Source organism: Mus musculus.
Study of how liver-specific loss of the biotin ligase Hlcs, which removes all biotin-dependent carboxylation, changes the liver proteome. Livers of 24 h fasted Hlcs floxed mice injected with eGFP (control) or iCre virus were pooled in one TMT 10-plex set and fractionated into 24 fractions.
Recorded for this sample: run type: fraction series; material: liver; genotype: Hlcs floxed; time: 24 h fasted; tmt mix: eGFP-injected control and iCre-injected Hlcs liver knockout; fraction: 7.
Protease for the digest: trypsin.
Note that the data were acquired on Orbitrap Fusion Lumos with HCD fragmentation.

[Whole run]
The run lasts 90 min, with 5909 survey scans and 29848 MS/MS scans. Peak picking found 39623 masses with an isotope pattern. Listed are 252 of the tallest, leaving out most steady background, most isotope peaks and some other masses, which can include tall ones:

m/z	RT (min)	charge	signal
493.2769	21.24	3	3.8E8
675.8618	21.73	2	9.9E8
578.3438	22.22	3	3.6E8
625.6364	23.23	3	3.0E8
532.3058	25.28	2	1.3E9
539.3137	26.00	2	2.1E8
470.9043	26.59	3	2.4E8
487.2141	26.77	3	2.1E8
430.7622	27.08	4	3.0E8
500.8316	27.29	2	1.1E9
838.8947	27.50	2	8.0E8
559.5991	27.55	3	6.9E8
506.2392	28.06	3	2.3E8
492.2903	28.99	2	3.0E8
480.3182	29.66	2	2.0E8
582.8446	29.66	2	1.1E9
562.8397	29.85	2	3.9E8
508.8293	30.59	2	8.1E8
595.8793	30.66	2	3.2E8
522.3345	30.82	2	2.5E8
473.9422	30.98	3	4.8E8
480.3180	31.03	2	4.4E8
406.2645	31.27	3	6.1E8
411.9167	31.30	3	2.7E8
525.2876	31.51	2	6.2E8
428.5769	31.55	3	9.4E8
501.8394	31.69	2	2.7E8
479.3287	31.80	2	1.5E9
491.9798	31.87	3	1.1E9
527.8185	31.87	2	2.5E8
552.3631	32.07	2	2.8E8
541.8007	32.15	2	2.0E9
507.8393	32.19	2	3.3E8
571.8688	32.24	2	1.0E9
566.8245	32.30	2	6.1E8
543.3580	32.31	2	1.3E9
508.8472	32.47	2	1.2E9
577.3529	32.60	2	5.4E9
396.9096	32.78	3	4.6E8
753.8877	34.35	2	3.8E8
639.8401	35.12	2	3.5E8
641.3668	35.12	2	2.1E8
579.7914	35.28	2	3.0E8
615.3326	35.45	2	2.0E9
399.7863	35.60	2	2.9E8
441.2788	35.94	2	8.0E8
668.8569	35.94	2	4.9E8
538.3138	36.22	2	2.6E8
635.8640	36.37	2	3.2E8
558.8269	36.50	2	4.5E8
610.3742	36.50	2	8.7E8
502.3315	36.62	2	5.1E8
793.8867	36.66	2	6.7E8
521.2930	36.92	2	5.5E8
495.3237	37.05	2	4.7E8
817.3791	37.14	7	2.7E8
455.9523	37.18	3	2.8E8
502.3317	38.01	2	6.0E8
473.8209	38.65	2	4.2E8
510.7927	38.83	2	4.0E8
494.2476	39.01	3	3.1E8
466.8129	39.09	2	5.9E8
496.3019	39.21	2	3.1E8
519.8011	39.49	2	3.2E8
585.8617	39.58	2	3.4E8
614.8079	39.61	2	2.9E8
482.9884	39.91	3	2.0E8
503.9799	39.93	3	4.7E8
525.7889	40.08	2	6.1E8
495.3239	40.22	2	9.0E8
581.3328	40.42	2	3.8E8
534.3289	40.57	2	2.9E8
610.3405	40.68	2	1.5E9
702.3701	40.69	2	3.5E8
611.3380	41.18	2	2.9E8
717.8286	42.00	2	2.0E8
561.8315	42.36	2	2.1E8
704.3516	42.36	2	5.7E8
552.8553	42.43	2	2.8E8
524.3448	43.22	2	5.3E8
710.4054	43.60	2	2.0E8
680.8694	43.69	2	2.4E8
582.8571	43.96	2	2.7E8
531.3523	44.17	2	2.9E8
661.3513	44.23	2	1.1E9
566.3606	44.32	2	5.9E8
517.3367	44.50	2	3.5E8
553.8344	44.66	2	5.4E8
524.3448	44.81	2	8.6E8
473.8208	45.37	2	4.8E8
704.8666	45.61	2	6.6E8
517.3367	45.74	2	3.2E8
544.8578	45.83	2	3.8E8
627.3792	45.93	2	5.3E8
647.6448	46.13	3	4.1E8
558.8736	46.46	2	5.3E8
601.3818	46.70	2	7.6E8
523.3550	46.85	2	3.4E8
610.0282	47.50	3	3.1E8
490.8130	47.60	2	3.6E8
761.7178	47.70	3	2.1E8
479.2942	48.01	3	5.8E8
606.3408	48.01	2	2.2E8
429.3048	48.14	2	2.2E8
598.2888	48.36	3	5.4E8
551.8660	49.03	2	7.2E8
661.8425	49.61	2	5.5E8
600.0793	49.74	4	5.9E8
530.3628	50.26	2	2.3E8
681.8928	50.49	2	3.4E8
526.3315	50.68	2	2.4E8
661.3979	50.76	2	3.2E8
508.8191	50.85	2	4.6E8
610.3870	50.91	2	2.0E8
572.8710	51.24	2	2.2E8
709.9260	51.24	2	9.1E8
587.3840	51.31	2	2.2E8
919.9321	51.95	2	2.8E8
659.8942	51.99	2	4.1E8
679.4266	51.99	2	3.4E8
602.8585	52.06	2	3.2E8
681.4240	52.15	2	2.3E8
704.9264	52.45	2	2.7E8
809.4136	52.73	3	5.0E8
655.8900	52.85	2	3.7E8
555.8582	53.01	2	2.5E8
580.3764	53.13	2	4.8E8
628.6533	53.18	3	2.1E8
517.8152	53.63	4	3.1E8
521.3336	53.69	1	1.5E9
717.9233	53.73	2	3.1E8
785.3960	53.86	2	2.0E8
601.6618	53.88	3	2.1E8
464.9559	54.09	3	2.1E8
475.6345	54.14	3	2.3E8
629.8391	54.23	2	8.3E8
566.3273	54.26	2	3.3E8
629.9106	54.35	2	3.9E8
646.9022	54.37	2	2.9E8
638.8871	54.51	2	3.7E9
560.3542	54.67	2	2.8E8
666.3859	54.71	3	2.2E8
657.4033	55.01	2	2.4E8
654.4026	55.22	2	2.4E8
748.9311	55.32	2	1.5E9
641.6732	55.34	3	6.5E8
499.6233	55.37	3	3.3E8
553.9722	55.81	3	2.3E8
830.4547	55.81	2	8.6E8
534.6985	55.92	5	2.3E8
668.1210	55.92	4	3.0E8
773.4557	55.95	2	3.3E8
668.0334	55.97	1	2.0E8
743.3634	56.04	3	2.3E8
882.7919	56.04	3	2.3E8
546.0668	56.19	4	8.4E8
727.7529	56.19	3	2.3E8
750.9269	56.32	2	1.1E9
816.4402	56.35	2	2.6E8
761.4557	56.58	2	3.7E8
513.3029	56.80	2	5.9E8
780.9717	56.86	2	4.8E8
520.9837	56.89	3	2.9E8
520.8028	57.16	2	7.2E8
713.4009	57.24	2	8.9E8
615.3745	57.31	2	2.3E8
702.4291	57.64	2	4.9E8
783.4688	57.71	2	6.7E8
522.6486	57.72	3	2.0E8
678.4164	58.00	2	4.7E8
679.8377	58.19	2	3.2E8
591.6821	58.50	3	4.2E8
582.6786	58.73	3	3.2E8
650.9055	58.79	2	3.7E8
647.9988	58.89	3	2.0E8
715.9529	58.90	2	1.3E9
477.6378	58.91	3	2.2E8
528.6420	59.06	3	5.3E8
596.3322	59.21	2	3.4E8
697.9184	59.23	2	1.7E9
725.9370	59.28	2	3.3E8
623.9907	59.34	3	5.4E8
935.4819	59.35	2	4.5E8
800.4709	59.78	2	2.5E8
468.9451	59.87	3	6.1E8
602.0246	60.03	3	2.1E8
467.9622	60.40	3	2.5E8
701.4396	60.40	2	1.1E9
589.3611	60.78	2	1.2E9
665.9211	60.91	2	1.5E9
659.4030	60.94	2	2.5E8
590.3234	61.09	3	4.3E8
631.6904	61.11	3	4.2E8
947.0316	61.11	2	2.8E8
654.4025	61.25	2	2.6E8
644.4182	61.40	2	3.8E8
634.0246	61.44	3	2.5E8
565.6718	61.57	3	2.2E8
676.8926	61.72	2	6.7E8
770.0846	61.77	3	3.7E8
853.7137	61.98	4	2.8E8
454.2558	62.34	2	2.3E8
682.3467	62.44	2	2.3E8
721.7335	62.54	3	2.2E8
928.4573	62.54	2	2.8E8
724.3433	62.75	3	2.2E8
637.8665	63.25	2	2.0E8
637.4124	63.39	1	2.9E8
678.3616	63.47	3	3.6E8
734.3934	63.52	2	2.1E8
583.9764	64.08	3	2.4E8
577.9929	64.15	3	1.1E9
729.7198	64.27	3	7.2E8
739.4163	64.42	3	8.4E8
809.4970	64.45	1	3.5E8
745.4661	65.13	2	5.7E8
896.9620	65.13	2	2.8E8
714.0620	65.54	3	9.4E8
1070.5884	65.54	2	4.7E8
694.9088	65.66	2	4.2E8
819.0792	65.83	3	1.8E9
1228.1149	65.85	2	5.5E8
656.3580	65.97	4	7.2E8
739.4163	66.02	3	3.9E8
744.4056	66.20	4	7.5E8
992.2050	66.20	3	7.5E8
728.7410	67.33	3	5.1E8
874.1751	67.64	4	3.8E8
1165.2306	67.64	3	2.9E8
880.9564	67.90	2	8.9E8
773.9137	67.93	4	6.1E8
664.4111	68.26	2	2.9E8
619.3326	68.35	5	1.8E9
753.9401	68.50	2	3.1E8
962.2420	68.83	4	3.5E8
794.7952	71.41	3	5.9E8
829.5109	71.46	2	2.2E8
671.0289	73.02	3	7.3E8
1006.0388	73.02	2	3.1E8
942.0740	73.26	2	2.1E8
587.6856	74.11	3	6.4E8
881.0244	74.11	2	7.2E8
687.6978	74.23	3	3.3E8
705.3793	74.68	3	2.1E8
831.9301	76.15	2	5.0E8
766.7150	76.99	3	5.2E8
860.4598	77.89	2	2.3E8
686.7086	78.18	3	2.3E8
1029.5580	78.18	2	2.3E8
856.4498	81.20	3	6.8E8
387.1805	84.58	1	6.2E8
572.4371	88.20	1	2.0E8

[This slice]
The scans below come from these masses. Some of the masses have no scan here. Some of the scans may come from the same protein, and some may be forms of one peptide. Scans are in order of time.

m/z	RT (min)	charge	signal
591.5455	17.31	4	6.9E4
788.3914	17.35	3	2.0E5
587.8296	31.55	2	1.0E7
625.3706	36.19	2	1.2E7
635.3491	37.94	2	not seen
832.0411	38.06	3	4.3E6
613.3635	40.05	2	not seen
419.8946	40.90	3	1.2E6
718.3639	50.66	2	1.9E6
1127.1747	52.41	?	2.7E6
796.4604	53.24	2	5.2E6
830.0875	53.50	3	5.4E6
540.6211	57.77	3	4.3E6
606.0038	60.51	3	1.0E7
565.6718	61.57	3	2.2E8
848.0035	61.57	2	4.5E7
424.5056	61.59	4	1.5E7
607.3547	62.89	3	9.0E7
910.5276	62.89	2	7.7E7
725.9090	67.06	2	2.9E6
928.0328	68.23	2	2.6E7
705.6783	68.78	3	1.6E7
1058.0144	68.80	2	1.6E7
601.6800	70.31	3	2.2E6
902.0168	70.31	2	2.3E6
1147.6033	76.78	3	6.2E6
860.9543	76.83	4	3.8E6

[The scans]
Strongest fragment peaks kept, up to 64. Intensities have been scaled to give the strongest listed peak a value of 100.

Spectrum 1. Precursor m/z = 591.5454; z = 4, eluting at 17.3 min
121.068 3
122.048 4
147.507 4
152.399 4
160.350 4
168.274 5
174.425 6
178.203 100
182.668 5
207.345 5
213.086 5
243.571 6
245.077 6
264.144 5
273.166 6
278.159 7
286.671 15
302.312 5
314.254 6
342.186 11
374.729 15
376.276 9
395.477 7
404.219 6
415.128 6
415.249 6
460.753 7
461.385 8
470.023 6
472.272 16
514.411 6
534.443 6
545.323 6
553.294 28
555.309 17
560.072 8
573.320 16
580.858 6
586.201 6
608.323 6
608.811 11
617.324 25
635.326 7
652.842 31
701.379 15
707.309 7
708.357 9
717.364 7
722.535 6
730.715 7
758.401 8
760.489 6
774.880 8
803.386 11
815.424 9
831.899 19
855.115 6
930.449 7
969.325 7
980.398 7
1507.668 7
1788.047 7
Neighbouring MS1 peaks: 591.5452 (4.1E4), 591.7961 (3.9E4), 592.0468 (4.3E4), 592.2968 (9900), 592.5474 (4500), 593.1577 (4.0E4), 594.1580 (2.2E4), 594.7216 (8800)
What each peak is:
376.276,y1
374.729,y4^2+
460.753,y6^2+
553.294,y8^2+
617.324,y9^2+
652.842,y10^2+
717.364,y11^2+
774.880,y12^2+
803.386,y13^2+
831.899,y14^2+
415.249,b3
472.272,b4
573.320,b5
701.379,b6
758.401,b7
815.424,b8
930.449,b9
608.323,y9-18^2+
608.811,y9-17^2+
708.357,y11-18^2+
555.309,b5-18
545.323,a5
245.077,DE internal
First choice: [+229.1629]-GGAGTQGGDEAQGQGDDRTK[+229.1629], probability 99%
Source protein: E3 ubiquitin-protein ligase TRIM56 (Trim56, Q80VI1)

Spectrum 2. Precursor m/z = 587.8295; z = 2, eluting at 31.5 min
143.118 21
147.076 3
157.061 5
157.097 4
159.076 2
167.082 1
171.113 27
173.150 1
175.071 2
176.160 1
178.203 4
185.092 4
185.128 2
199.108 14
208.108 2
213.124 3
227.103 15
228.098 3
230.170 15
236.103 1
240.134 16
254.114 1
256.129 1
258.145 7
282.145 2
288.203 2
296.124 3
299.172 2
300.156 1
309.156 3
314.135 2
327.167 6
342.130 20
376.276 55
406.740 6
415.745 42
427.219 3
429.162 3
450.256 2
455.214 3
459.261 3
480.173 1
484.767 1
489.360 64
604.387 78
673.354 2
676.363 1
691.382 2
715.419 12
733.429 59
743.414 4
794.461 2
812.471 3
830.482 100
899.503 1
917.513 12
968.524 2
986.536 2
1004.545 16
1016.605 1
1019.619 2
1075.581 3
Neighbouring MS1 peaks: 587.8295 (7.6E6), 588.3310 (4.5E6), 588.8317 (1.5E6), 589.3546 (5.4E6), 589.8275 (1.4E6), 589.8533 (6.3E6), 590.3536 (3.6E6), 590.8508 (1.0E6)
What each peak is:
376.276,y1
489.360,y2
604.387,y3
733.429,y4
830.482,y5
415.745,y5^2+
917.513,y6
459.261,y6^2+
1004.545,y7
1075.581,y8
171.113,b2
258.145,b3
715.419,y4-18
812.471,y5-18
406.740,y5-18^2+
899.503,y6-18
450.256,y6-18^2+
986.536,y7-18
240.134,b3-18
327.167,b4-18
143.118,a2
147.076,SS-28 internal
157.061,SS-18 internal
157.097,SP-28 internal
159.076,AS internal
167.082,SP-18 internal
175.071,SS internal
185.092,SP internal
199.108,PE-28 internal
227.103,PE internal
296.124,SPE-18 internal
314.135,SPE internal
342.130,PED internal
429.162,SPED internal
455.214,PEDL internal
230.170,whole tag
First choice: VASSPEDLK[+229.1629], probability 99%
Source protein: Small ribosomal subunit protein mS27 (Mrps27, Q8BK72)

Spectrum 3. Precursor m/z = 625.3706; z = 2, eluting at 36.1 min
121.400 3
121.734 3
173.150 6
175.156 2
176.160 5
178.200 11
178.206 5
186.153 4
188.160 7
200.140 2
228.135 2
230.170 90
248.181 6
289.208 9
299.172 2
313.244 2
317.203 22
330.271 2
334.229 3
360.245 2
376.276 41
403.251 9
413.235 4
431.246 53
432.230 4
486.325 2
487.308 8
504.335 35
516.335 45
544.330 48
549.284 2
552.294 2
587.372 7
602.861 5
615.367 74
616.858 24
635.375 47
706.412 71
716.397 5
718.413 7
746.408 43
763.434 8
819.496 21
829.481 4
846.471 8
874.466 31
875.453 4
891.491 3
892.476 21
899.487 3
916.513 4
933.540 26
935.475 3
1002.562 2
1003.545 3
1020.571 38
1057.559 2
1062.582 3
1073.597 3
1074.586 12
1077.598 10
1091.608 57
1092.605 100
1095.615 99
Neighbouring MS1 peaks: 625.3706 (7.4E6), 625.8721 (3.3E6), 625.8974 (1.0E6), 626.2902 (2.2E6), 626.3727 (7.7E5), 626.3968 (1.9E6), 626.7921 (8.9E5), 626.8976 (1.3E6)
What each peak is:
376.276,y1
504.335,y2
635.375,y3
706.412,y4
819.496,y5
933.540,y6
317.203,b1
431.246,b2
544.330,b3
615.367,b4
746.408,b5
874.466,b6
486.325,y2-18
487.308,y2-17
916.513,y6-17
413.235,b2-18
289.208,a1
403.251,a2
516.335,a3
587.372,a4
718.413,a5
846.471,a6
616.858,p-17^2+
200.140,NI-28 internal
228.135,NI internal
299.172,NIA internal
230.170,whole tag
First choice: [+229.1629]-SNIAMQK[+229.1629], probability 99%
Source protein: Glycine N-acyltransferase (Glyat, Q91XE0)

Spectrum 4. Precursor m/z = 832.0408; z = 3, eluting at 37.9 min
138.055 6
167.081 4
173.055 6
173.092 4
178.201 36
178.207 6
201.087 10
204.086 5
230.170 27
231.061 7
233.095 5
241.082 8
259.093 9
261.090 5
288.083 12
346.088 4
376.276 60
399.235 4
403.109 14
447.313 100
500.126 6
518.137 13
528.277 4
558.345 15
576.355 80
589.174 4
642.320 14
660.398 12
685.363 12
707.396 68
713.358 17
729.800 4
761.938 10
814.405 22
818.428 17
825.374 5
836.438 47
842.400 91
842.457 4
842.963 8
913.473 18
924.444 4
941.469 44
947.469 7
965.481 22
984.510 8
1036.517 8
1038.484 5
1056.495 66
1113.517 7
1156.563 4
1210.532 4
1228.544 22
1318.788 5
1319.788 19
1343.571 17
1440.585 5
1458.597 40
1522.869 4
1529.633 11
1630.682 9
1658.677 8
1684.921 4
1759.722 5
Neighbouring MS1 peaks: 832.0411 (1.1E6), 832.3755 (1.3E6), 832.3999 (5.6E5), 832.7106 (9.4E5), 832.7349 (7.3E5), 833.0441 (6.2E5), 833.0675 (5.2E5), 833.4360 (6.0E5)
What each peak is:
376.276,y1
447.313,y2
576.355,y3
707.396,y4
836.438,y5
965.481,y6
1036.517,y7
399.235,b3
528.277,b4
642.320,b5
713.358,b6
842.400,b7
941.469,b8
1056.495,b9
1113.517,b10
1228.544,b11
1343.571,b12
1458.597,b13
729.800,b13^2+
1529.633,b14
1658.677,b15
558.345,y3-18
818.428,y5-18
947.469,y6-18
825.374,b7-17
924.444,b8-17
1038.484,b9-18
1210.532,b11-18
1440.585,b13-18
685.363,a6
814.405,a7
913.473,a8
1630.682,a15
173.055,DG internal
173.092,AE-28 internal
201.087,AE internal
231.061,DD internal
233.095,EM-28 internal
241.082,EE-18 internal
259.093,EE internal
261.090,EM internal
288.083,DGD internal
346.088,DDD internal
403.109,DGDD internal
230.170,whole tag
First choice: LERENAEVDGDDDAEEMEAK[+229.1629], probability 99%
Source protein: Eukaryotic translation initiation factor 2 subunit 1 (Eif2s1, Q6ZWX6)

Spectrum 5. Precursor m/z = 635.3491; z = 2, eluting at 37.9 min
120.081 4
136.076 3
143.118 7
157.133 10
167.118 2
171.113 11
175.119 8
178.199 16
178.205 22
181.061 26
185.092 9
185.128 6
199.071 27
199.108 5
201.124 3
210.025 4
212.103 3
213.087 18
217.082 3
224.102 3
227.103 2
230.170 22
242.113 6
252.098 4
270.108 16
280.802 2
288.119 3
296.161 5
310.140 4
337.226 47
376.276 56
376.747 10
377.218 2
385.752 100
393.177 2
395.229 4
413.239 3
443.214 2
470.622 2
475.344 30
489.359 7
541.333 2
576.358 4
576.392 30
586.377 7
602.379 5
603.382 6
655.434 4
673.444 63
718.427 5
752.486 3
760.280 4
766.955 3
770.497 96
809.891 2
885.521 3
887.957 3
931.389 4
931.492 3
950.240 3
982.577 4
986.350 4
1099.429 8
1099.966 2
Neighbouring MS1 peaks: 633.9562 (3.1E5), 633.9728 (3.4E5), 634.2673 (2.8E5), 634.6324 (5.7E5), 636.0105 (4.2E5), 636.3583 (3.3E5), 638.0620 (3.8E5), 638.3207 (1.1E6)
What each peak is:
376.276,y1
475.344,y2
576.392,y3
673.444,y4
770.497,y5
385.752,y5^2+
885.521,y6
982.577,y7
217.082,b2
288.119,b3
655.434,y4-18
752.486,y5-18
376.747,y5-18^2+
199.071,b2-18
270.108,b3-18
171.113,PT-28 internal
185.092,PD-28 internal
199.108,PT internal
201.124,TV internal
213.087,PD internal
296.161,PPT internal
310.140,PDP internal
395.229,PPTV internal
230.170,whole tag
First choice: [+42.0106]-SSAPDPPTVK[+229.1629], probability 99%
Source protein: Small integral membrane protein 8 (Smim8, Q9CQQ0)

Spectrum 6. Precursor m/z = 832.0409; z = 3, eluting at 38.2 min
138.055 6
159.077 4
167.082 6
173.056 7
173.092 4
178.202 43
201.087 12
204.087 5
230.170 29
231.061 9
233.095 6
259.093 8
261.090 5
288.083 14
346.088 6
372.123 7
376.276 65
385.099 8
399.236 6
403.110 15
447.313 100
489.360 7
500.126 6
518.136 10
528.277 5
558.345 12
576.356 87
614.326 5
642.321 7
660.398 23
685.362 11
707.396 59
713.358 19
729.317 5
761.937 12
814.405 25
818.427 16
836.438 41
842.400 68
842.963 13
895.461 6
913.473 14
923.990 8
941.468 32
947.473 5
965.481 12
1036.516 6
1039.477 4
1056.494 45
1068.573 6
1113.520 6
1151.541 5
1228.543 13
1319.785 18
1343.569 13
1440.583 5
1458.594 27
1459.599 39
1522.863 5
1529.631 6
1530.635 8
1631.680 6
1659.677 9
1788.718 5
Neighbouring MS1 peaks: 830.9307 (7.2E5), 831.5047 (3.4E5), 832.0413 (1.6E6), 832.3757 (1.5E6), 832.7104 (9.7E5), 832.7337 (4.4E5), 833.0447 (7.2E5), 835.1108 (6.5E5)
Same precursor as scan 4 and at about the same time. Shared peaks include scan 4's b14, y1, y2, y3, y4, y5, y6 and y7.
What each peak is:
376.276,y1
447.313,y2
576.356,y3
707.396,y4
836.438,y5
965.481,y6
1036.516,y7
1151.541,y8
399.236,b3
528.277,b4
642.321,b5
713.358,b6
842.400,b7
941.468,b8
1056.494,b9
1113.520,b10
1228.543,b11
1343.569,b12
1458.594,b13
1529.631,b14
558.345,y3-18
818.427,y5-18
947.473,y6-18
1039.477,b9-17
1440.583,b13-18
614.326,a5
685.362,a6
814.405,a7
913.473,a8
173.056,DG internal
173.092,AE-28 internal
201.087,AE internal
231.061,DD internal
233.095,EM-28 internal
259.093,EE internal
261.090,EM internal
288.083,DGD internal
346.088,DDD internal
403.110,DGDD internal
230.170,whole tag
1459.599,b13 isotope
1530.635,b14 isotope
First choice: LERENAEVDGDDDAEEMEAK[+229.1629], probability 99%
Source protein: Eukaryotic translation initiation factor 2 subunit 1 (Eif2s1, Q6ZWX6)

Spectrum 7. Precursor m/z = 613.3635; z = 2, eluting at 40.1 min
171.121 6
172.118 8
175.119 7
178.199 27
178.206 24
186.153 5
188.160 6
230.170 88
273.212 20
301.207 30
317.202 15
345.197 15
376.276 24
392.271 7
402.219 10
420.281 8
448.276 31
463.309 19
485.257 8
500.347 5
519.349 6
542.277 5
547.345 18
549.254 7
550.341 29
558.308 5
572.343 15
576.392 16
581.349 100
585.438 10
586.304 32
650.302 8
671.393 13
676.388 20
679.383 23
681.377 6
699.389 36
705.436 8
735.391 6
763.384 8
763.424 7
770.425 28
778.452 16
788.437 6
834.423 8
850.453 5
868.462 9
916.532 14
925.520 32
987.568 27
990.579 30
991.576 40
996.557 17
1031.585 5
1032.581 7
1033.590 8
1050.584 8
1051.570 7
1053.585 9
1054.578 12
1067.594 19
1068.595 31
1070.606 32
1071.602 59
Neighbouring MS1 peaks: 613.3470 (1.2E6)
What each peak is:
376.276,y1
463.309,y2
550.341,y3
679.383,y4
778.452,y5
925.520,y6
301.207,b1
448.276,b2
547.345,b3
676.388,b4
763.424,b5
850.453,b6
273.212,a1
420.281,a2
519.349,a3
230.170,whole tag
First choice: [+229.1629]-AFVESSK[+229.1629], probability 99%
Source protein: Transcriptional repressor protein YY1 (Yy1, Q00899) (or a close relative)

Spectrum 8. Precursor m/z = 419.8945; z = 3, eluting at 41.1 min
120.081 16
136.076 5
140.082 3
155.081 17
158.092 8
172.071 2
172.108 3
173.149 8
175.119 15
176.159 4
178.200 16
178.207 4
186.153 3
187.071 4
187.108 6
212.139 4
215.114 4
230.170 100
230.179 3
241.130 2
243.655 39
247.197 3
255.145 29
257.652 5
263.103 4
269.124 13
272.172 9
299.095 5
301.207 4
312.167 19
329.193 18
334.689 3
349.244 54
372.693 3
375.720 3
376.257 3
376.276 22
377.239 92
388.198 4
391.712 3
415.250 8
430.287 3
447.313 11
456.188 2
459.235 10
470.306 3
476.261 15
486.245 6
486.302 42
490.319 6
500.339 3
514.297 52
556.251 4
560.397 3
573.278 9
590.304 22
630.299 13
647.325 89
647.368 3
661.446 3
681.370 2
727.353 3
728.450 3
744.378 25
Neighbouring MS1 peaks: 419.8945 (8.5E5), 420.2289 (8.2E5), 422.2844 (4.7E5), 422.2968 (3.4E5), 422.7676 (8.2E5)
What each peak is:
175.119,y1
272.172,y2
329.193,y3
476.261,y4
590.304,y5
647.325,y6
744.378,y7
372.693,y7^2+
377.239,b1
514.297,b2
257.652,b2^2+
334.689,b4^2+
391.712,b5^2+
158.092,y1-17
255.145,y2-17
312.167,y3-17
459.235,y4-17
573.278,y5-17
630.299,y6-17
727.353,y7-17
349.244,a1
486.302,a2
155.081,PG internal
172.071,GN internal
269.124,PGN internal
120.081,immonium F
230.170,whole tag
First choice: [+229.1629]-FHPGNFGPR, probability 99%
Source protein: Small ribosomal subunit protein mS25 (Mrps25, Q9D125)

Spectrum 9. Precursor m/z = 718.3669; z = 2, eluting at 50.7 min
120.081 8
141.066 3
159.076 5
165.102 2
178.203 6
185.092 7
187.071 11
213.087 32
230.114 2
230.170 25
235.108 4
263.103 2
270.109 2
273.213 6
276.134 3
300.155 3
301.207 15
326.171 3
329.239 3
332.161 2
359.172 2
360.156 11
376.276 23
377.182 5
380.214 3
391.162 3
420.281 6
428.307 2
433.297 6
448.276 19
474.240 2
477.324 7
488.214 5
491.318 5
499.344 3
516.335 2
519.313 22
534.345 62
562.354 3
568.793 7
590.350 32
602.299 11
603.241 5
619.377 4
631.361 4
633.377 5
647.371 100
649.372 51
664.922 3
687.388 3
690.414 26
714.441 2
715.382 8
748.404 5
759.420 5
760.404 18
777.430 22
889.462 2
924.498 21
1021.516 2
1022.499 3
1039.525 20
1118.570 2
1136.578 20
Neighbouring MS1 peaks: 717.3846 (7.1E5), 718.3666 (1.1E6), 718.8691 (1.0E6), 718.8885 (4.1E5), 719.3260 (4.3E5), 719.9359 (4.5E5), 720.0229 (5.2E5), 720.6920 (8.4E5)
What each peak is:
376.276,y1
477.324,y2
534.345,y3
649.372,y4
777.430,y5
924.498,y6
1039.525,y7
1136.578,y8
568.793,y8^2+
187.071,b2
300.155,b3
516.335,y3-18
631.361,y4-18
759.420,y5-18
760.404,y5-17
380.214,y5-18^2+
1021.516,y7-18
1022.499,y7-17
1118.570,y8-18
159.076,a2
185.092,PD-28 internal
213.087,PD internal
235.108,DF-28 internal
263.103,DF internal
276.134,FQ internal
326.171,LPD internal
360.156,PDF internal
391.162,DFQ internal
488.214,PDFQ internal
603.241,PDFQD internal
120.081,immonium F
230.170,whole tag
First choice: GELPDFQDGTK[+229.1629], probability 99%
Source protein: AH receptor-interacting protein (Aip, O08915)

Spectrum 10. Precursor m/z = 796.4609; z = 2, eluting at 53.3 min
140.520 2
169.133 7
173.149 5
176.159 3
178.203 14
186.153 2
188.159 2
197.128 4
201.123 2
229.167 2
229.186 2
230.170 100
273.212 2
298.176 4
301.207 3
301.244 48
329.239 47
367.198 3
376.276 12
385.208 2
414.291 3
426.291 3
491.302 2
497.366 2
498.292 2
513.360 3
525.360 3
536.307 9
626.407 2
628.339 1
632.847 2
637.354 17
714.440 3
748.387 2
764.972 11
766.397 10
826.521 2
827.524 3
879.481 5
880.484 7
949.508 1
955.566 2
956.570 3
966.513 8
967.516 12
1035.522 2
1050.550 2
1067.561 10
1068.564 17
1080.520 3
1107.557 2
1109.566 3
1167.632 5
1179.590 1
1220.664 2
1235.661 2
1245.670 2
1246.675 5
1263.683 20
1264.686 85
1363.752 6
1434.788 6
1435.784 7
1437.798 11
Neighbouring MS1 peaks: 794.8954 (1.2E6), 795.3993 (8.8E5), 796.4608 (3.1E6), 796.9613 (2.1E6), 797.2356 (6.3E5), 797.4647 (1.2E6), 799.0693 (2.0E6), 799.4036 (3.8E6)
What each peak is:
376.276,y1
536.307,y2
637.354,y3
766.397,y4
879.481,y5
966.513,y6
1067.561,y7
1263.683,y9
329.239,b1
426.291,b2
525.360,b3
626.407,b4
826.521,b6
955.566,b7
748.387,y4-18
1245.670,y9-18
301.244,a1
497.366,a3
298.176,PVT internal
385.208,PVTS internal
498.292,PVTSL internal
230.170,whole tag
First choice: [+229.1629]-VPVTSLETC[+57.0215]K[+229.1629], probability 99%
Source protein: Complement C1s-1 subcomponent (C1s2, Q8CFG8) (or a close relative)

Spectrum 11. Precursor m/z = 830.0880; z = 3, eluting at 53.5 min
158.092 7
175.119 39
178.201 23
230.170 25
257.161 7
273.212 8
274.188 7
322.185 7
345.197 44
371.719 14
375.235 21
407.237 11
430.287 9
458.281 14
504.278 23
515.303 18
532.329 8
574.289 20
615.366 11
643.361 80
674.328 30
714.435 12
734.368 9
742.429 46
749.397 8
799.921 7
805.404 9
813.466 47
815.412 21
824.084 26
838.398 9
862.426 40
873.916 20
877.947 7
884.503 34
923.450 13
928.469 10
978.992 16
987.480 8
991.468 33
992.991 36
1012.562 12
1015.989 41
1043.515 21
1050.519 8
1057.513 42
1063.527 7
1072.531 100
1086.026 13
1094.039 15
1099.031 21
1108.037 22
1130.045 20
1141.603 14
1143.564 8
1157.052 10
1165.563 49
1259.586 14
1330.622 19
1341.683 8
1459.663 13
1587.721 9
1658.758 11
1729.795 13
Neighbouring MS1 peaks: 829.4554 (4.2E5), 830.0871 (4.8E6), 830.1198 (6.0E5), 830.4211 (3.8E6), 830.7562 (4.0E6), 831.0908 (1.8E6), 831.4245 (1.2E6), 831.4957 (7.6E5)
What each peak is:
175.119,y1
274.188,y2
375.235,y3
504.278,y4
734.368,y6
805.404,y7
862.426,y8
991.468,y9
574.289,y10^2+
674.328,y12^2+
838.398,y15^2+
873.916,y16^2+
923.450,y17^2+
987.480,y18^2+
1015.989,y19^2+
1072.531,y20^2+
345.197,b1
458.281,b2
515.303,b3
643.361,b4
742.429,b5
813.466,b6
884.503,b7
1012.562,b8
1141.603,b9
1341.683,b11
749.397,b12^2+
877.947,b15^2+
928.469,b16^2+
992.991,b17^2+
1057.513,b18^2+
1108.037,b19^2+
158.092,y1-17
257.161,y2-17
1259.586,y11-17
1330.622,y12-17
1459.663,y13-17
1587.721,y14-17
1658.758,y15-17
1729.795,y16-17
1063.527,y20-18^2+
1099.031,b19-18^2+
430.287,a2
615.366,a4
714.435,a5
824.084,p-18^3+
230.170,whole tag
First choice: [+229.1629]-DLGQVAAQEAEREGATEETVR, probability 99%
Source protein: Methylthioribose-1-phosphate isomerase (Mri1, Q9CQT1)

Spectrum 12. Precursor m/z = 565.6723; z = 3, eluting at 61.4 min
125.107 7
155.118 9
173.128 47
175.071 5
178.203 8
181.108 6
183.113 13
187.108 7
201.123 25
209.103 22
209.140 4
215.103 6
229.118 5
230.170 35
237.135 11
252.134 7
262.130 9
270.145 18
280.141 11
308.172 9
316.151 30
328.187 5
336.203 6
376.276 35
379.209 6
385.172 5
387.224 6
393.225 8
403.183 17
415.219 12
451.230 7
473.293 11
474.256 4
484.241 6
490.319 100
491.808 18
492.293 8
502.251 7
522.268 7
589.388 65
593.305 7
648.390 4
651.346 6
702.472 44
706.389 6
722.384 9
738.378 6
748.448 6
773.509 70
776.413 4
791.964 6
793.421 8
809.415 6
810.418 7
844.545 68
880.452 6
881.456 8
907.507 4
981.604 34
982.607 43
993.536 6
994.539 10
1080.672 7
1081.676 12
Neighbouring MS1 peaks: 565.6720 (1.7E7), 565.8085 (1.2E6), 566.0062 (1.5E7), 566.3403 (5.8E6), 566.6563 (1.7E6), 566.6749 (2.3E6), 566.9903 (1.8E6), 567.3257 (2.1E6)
What each peak is:
376.276,y1
490.319,y2
589.388,y3
702.472,y4
773.509,y5
844.545,y6
981.604,y7
1080.672,y8
201.123,b2
993.536,b10
473.293,y2-17
183.113,b2-18
270.145,b3-18
173.128,a2
175.071,SS internal
181.108,HA-28 internal
187.108,DV-28 internal
209.103,HA internal
209.140,VH-28 internal
215.103,DV internal
229.118,LD internal
237.135,VH internal
280.141,HAA internal
308.172,VHA internal
316.151,SLD internal
328.187,LDV internal
336.203,VVH internal
379.209,VHAA internal
393.225,HAAL internal
403.183,SSLD internal
415.219,SLDV internal
451.230,DVVH internal
230.170,whole tag
First choice: LSSLDVVHAALVNK[+229.1629], probability 98%
Source protein: Glycine N-acyltransferase (Glyat, Q91XE0)

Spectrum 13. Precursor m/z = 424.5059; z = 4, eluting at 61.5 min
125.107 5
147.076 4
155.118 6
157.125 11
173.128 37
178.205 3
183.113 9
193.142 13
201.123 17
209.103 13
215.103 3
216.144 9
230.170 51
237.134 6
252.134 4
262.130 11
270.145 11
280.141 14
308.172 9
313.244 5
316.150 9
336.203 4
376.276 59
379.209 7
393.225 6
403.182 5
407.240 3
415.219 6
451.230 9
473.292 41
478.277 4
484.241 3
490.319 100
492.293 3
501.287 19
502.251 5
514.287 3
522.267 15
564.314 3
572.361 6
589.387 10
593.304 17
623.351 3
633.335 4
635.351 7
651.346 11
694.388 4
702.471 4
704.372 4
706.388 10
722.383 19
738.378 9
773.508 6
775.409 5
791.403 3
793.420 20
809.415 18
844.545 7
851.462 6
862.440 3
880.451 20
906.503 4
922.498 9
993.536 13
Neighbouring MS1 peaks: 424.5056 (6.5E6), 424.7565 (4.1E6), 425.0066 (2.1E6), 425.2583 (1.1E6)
Same neutral mass as scan 12, at another charge and at about the same time. Shared peaks include that scan's b2, b10, y1, y2, y3, y4, y5 and y6.
What each peak is:
376.276,y1
490.319,y2
589.387,y3
702.471,y4
773.508,y5
844.545,y6
201.123,b2
851.462,b8
922.498,b9
993.536,b10
473.292,y2-17
572.361,y3-17
183.113,b2-18
270.145,b3-18
173.128,a2
209.103,HA internal
215.103,DV internal
237.134,VH internal
280.141,HAA internal
308.172,VHA internal
316.150,SLD internal
336.203,VVH internal
379.209,VHAA internal
393.225,HAAL internal
403.182,SSLD internal
407.240,VVHA internal
415.219,SLDV internal
451.230,DVVH internal
230.170,whole tag
First choice: LSSLDVVHAALVNK[+229.1629], probability 99%
Source protein: Glycine N-acyltransferase (Glyat, Q91XE0)

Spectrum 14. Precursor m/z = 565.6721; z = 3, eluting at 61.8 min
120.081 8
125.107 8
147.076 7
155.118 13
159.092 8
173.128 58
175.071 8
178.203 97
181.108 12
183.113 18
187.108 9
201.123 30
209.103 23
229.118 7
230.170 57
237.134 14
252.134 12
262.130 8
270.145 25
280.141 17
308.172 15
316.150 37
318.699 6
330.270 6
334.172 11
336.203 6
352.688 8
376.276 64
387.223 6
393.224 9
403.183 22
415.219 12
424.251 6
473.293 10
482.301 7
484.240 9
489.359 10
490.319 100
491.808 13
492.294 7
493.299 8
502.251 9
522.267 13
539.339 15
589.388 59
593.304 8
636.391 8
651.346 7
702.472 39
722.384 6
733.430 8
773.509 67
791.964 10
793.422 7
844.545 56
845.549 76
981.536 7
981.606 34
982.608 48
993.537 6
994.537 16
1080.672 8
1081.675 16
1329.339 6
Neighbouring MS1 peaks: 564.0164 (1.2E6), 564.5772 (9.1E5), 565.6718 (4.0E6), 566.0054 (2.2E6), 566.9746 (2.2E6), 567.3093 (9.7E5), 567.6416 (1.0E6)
Same neutral mass as scan 13, at another charge and at about the same time. The peaks in common include that scan's b2, b10, y1, y2, y3, y4, y5 and y6.
What each peak is:
376.276,y1
490.319,y2
589.388,y3
702.472,y4
773.509,y5
844.545,y6
981.606,y7
1080.672,y8
201.123,b2
993.537,b10
473.293,y2-17
183.113,b2-18
270.145,b3-18
173.128,a2
147.076,SS-28 internal
175.071,SS internal
181.108,HA-28 internal
209.103,HA internal
229.118,LD internal
237.134,VH internal
280.141,HAA internal
308.172,VHA internal
316.150,SLD internal
336.203,VVH internal
393.224,HAAL internal
403.183,SSLD internal
415.219,SLDV internal
230.170,whole tag
First choice: LSSLDVVHAALVNK[+229.1629], probability 99%
Source protein: Glycine N-acyltransferase (Glyat, Q91XE0)

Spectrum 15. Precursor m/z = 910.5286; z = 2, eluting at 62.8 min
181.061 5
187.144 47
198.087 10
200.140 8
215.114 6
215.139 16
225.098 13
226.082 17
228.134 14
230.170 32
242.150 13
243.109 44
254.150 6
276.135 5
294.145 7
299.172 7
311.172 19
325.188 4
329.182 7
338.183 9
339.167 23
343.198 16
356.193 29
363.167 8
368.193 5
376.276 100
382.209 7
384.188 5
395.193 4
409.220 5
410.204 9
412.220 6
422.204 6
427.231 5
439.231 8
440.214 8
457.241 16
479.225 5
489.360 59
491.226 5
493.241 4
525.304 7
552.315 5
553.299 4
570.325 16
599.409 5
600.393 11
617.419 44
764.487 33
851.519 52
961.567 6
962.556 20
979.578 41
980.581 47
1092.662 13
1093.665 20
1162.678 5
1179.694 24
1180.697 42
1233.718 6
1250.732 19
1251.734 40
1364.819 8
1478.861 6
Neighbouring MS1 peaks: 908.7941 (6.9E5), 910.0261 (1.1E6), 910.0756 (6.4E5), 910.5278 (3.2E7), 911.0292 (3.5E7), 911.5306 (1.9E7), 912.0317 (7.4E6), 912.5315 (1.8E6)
What each peak is:
376.276,y1
489.360,y2
617.419,y3
764.487,y4
851.519,y5
979.578,y6
1092.662,y7
1179.694,y8
1250.732,y9
215.139,b2
343.198,b3
457.241,b4
570.325,b5
599.409,y3-18
600.393,y3-17
961.567,y6-18
962.556,y6-17
1162.678,y8-17
325.188,b3-18
439.231,b4-18
440.214,b4-17
552.315,b5-18
553.299,b5-17
187.144,a2
200.140,NL-28 internal
215.114,QN-28 internal
228.134,NL internal
242.150,IQ internal
243.109,QN internal
276.135,FQ internal
299.172,NLA internal
311.172,SIQ-18 internal
329.182,SIQ internal
356.193,IQN internal
363.167,QSF internal
427.231,QNLA internal
491.226,QSFQ internal
230.170,whole tag
980.581,y6 isotope
First choice: TIQNLASIQSFQIK[+229.1629], probability 99%
Source protein: Glycine N-acyltransferase (Glyat, Q91XE0)

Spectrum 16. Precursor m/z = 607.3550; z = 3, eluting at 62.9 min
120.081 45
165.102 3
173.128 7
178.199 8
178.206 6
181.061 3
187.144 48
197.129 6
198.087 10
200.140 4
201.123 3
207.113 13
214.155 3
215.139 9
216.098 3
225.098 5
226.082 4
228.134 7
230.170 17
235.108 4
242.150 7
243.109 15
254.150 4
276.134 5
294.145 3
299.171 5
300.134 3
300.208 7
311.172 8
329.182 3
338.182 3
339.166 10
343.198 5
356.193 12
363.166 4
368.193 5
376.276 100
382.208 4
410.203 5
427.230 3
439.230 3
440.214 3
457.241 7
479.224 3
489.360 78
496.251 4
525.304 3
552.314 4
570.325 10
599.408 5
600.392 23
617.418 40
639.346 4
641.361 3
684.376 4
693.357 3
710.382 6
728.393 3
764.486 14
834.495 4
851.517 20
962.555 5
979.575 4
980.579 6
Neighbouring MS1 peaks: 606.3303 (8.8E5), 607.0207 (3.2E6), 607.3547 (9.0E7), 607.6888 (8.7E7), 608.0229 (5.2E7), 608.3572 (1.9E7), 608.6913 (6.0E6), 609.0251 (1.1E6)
The same neutral mass as scan 15, in a different charge state and at about the same time. Recurring here: scan 15's b4, b5, y1, y2, y3, y4, y5 and y6.
What each peak is:
376.276,y1
489.360,y2
617.418,y3
764.486,y4
851.517,y5
979.575,y6
215.139,b2
343.198,b3
457.241,b4
570.325,b5
641.361,b6
728.393,b7
599.408,y3-18
600.392,y3-17
834.495,y5-17
962.555,y6-17
197.129,b2-18
439.230,b4-18
440.214,b4-17
552.314,b5-18
710.382,b7-18
187.144,a2
173.128,SI-28 internal
198.087,QS-18 internal
200.140,NL-28 internal
201.123,SI internal
207.113,SF-28 internal
214.155,IQ-28 internal
216.098,QS internal
228.134,NL internal
235.108,SF internal
242.150,IQ internal
243.109,QN internal
276.134,FQ internal
299.171,NLA internal
311.172,SIQ-18 internal
329.182,SIQ internal
356.193,IQN internal
363.166,QSF internal
427.230,QNLA internal
120.081,immonium F
230.170,whole tag
First choice: TIQNLASIQSFQIK[+229.1629], probability 99%
Source protein: Glycine N-acyltransferase (Glyat, Q91XE0)

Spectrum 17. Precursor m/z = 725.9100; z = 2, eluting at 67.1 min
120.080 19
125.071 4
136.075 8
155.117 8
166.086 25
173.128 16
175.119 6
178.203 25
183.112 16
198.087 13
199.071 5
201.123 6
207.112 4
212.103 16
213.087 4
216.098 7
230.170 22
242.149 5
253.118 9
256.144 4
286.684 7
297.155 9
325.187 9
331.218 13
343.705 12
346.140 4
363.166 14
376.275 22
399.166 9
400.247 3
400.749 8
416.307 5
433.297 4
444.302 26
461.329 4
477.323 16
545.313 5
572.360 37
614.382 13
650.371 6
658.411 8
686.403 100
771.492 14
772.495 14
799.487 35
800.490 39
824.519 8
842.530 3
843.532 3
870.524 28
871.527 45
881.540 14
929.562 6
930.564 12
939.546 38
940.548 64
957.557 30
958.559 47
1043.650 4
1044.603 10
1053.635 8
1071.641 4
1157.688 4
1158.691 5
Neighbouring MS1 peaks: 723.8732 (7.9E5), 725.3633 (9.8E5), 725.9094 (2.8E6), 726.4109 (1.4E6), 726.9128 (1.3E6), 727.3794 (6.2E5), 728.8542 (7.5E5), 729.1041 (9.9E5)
What each peak is:
166.086,y1
253.118,y2
331.218,b1
444.302,b2
572.360,b3
686.403,b4
799.487,b5
870.524,b6
957.557,b7
363.166,y3-18
939.546,b7-18
416.307,a2
658.411,a4
771.492,a5
842.530,a6
929.562,a7
173.128,SI-28 internal
183.112,SI-18 internal
198.087,QS-18 internal
201.123,SI internal
216.098,QS internal
242.149,IQ internal
120.080,immonium F
230.170,whole tag
772.495,a5 isotope
843.532,a6 isotope
First choice: [+229.1629]-TIQNLASIQSF, probability 99%
Source protein: Glycine N-acyltransferase (Glyat, Q91XE0)

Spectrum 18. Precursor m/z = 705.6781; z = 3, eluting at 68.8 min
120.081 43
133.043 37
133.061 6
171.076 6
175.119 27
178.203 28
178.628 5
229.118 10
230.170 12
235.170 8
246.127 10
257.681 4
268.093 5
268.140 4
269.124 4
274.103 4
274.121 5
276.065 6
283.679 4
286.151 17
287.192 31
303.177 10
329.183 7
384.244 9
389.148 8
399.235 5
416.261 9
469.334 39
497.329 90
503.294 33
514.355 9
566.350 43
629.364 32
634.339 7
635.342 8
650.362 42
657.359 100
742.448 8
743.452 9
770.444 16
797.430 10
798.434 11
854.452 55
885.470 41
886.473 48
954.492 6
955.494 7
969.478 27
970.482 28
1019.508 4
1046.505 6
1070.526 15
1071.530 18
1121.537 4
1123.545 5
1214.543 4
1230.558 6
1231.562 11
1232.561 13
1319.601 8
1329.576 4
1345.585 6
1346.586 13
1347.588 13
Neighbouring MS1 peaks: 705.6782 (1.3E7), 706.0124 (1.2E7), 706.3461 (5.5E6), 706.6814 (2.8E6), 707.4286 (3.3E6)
What each peak is:
175.119,y1
303.177,y2
416.261,y3
503.294,y4
650.362,y5
797.430,y6
854.452,y7
969.478,y8
1070.526,y9
1230.558,y10
1345.585,y11
287.192,b1
384.244,b2
497.329,b3
657.359,b4
770.444,b5
885.470,b6
286.151,y2-17
399.235,y3-17
469.334,a3
629.364,a4
742.448,a5
229.118,ID internal
246.127,LC[+57.0215]-28 internal
274.103,TDG internal
274.121,LC[+57.0215] internal
276.065,DC[+57.0215] internal
329.183,SLQ internal
389.148,C[+57.0215]ID internal
120.081,immonium F
133.043,immonium C(cam)
230.170,whole tag
970.482,y8 isotope
1071.530,y9 isotope
First choice: [+229.1629]-GPLC[+57.0215]IDC[+57.0215]TDGFFSLQR, probability 99%
Source protein: Protein disulfide isomerase Creld2 (Creld2, Q9CYA0)

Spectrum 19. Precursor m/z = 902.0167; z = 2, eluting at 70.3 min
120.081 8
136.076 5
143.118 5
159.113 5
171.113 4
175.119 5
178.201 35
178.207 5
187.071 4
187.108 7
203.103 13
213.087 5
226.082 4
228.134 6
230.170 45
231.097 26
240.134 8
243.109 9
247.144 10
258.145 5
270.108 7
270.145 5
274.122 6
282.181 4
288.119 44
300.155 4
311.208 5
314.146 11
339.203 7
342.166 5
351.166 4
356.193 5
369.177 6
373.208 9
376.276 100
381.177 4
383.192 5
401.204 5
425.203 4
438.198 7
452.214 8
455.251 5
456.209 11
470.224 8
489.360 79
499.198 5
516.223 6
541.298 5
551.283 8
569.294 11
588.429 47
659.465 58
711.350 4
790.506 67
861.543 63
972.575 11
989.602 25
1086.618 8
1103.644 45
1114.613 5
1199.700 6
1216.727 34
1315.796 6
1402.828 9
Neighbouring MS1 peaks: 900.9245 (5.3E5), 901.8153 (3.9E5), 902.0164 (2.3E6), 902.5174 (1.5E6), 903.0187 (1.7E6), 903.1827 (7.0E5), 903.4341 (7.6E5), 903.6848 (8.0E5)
What each peak is:
376.276,y1
489.360,y2
588.429,y3
659.465,y4
790.506,y5
861.543,y6
989.602,y7
1103.644,y8
1216.727,y9
1315.796,y10
1402.828,y11
231.097,b2
288.119,b3
401.204,b4
972.575,y7-17
1086.618,y8-17
1199.700,y9-17
213.087,b2-18
270.108,b3-18
383.192,b4-18
470.224,b5-18
569.294,b6-18
203.103,a2
373.208,a4
143.118,GL-28 internal
159.113,SV-28 internal
171.113,GL internal
187.071,EG internal
187.108,SV internal
228.134,LN internal
240.134,GLS-18 internal
243.109,NQ internal
258.145,GLS internal
274.122,AMA internal
300.155,EGL internal
314.146,NQA internal
356.193,LNQ internal
230.170,whole tag
First choice: TEGLSVLNQAMAVIK[+229.1629], probability 99%
Source protein: Eukaryotic translation initiation factor 2 subunit 1 (Eif2s1, Q6ZWX6)

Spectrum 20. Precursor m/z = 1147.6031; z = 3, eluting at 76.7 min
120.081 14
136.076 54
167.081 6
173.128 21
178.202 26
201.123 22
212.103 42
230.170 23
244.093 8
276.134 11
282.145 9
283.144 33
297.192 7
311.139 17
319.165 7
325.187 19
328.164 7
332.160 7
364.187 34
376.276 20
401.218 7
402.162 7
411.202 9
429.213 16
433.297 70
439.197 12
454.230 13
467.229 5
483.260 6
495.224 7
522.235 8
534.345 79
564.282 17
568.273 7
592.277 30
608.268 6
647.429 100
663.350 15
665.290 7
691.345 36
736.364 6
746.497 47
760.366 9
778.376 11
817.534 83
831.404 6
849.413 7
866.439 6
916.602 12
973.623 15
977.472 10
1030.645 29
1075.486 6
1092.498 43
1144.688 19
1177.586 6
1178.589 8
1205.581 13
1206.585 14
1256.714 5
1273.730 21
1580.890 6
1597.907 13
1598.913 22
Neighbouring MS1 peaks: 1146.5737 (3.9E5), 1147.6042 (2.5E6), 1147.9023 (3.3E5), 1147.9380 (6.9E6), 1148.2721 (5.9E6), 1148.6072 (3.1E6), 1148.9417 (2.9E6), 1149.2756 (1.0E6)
What each peak is:
376.276,y1
433.297,y2
534.345,y3
647.429,y4
746.497,y5
817.534,y6
916.602,y7
973.623,y8
1030.645,y9
1144.688,y10
1273.730,y11
1597.907,y14
201.123,b2
364.187,b3
736.364,b6
1256.714,y11-17
1580.890,y14-17
173.128,a2
212.103,PN internal
244.093,QD internal
276.134,FQ internal
282.145,PPS internal
283.144,YF-28 internal
311.139,YF internal
325.187,LPN internal
328.164,NGGV internal
332.160,PSF internal
402.162,SAQD internal
429.213,PPSF internal
439.197,YFQ internal
454.230,QDLP internal
495.224,PSFY internal
568.273,PNIEN internal
592.277,PPSFY internal
691.345,PPSFYV internal
120.081,immonium F
136.076,immonium Y
230.170,whole tag
1598.913,y14 isotope
First choice: SIYFQPPSFYVSAQDLPNIENGGVAVLTGK[+229.1629], probability 99%
Source protein: Apoptosis-inducing factor 1, mitochondrial (Aifm1, Q9Z0X1)

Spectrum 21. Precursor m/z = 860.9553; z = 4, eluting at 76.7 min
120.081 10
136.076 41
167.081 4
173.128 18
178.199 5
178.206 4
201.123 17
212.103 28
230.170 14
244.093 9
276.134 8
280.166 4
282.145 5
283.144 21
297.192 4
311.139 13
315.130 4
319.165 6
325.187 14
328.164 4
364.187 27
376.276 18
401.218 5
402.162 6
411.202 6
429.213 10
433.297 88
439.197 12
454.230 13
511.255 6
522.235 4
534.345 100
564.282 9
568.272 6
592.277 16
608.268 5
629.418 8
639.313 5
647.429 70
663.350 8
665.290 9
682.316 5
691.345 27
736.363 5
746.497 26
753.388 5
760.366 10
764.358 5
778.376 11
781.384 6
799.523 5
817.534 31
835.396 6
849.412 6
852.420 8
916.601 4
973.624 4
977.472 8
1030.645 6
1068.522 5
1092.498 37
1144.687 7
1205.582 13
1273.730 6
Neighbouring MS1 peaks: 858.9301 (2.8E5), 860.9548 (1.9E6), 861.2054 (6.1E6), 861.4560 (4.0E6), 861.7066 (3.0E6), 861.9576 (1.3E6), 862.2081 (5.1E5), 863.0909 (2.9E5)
The same neutral mass as scan 20, at another charge and at about the same time. Recurring here: scan 20's y4, y5, y6, y7, y8, y9, y10 and y11.
What each peak is:
376.276,y1
433.297,y2
534.345,y3
647.429,y4
746.497,y5
817.534,y6
916.601,y7
973.624,y8
1030.645,y9
1144.687,y10
1273.730,y11
201.123,b2
364.187,b3
511.255,b4
639.313,b5
736.363,b6
629.418,y4-18
799.523,y6-18
173.128,a2
212.103,PN internal
244.093,QD internal
276.134,FQ internal
282.145,PPS internal
283.144,YF-28 internal
311.139,YF internal
315.130,AQD internal
325.187,LPN internal
402.162,SAQD internal
429.213,PPSF internal
439.197,YFQ internal
454.230,QDLP internal
568.272,PNIEN internal
592.277,PPSFY internal
691.345,PPSFYV internal
120.081,immonium F
136.076,immonium Y
230.170,whole tag
First choice: SIYFQPPSFYVSAQDLPNIENGGVAVLTGK[+229.1629], probability 99%
Source protein: Apoptosis-inducing factor 1, mitochondrial (Aifm1, Q9Z0X1)

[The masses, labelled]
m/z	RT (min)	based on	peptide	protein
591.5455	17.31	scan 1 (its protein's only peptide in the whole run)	[+229.1629]-GGAGTQGGDEAQGQGDDRTK[+229.1629]	Trim56 (rests on one peptide)
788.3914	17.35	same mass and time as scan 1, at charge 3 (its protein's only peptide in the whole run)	[+229.1629]-GGAGTQGGDEAQGQGDDRTK[+229.1629]	Trim56 (rests on one peptide)
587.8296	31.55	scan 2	VASSPEDLK[+229.1629]	Mrps27
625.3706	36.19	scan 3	[+229.1629]-SNIAMQK[+229.1629]	Glyat
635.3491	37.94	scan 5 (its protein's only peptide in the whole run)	[+42.0106]-SSAPDPPTVK[+229.1629]	Smim8 (rests on one peptide)
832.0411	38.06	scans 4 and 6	LERENAEVDGDDDAEEMEAK[+229.1629]	Eif2s1
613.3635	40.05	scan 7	[+229.1629]-AFVESSK[+229.1629]	Yy1 (or a close relative)
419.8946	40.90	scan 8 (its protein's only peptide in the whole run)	[+229.1629]-FHPGNFGPR	Mrps25 (rests on one peptide)
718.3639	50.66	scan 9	GELPDFQDGTK[+229.1629]	Aip
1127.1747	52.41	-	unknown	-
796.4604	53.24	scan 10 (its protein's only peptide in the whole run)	[+229.1629]-VPVTSLETC[+57.0215]K[+229.1629]	C1s2 (or a close relative) (rests on one peptide)
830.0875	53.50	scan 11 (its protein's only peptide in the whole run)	[+229.1629]-DLGQVAAQEAEREGATEETVR	Mri1 (rests on one peptide)
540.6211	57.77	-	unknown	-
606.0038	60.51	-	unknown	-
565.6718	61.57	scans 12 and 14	LSSLDVVHAALVNK[+229.1629]	Glyat
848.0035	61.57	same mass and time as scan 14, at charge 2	LSSLDVVHAALVNK[+229.1629]	Glyat
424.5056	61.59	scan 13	LSSLDVVHAALVNK[+229.1629]	Glyat
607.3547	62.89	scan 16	TIQNLASIQSFQIK[+229.1629]	Glyat
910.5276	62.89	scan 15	TIQNLASIQSFQIK[+229.1629]	Glyat
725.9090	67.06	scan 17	[+229.1629]-TIQNLASIQSF	Glyat
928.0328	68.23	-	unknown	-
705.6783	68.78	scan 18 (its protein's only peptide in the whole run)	[+229.1629]-GPLC[+57.0215]IDC[+57.0215]TDGFFSLQR	Creld2 (rests on one peptide)
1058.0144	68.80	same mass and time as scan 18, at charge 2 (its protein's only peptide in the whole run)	[+229.1629]-GPLC[+57.0215]IDC[+57.0215]TDGFFSLQR	Creld2 (rests on one peptide)
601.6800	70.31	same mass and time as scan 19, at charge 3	TEGLSVLNQAMAVIK[+229.1629]	Eif2s1
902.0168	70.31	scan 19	TEGLSVLNQAMAVIK[+229.1629]	Eif2s1
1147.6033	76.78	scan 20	SIYFQPPSFYVSAQDLPNIENGGVAVLTGK[+229.1629]	Aifm1
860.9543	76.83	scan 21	SIYFQPPSFYVSAQDLPNIENGGVAVLTGK[+229.1629]	Aifm1

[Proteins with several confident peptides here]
- Scans 3, 12, 13, 14, 15, 16 and 17: 4 peptides of Glycine N-acyltransferase (Glyat, Q91XE0). These scans cover residues 114-127, 170-183 and 268-274 of its 296 residues.
- Scans 4, 6 and 19: 2 peptides of Eukaryotic translation initiation factor 2 subunit 1 (Eif2s1, Q6ZWX6). These scans cover residues 245-259 and 293-312 of its 315 residues.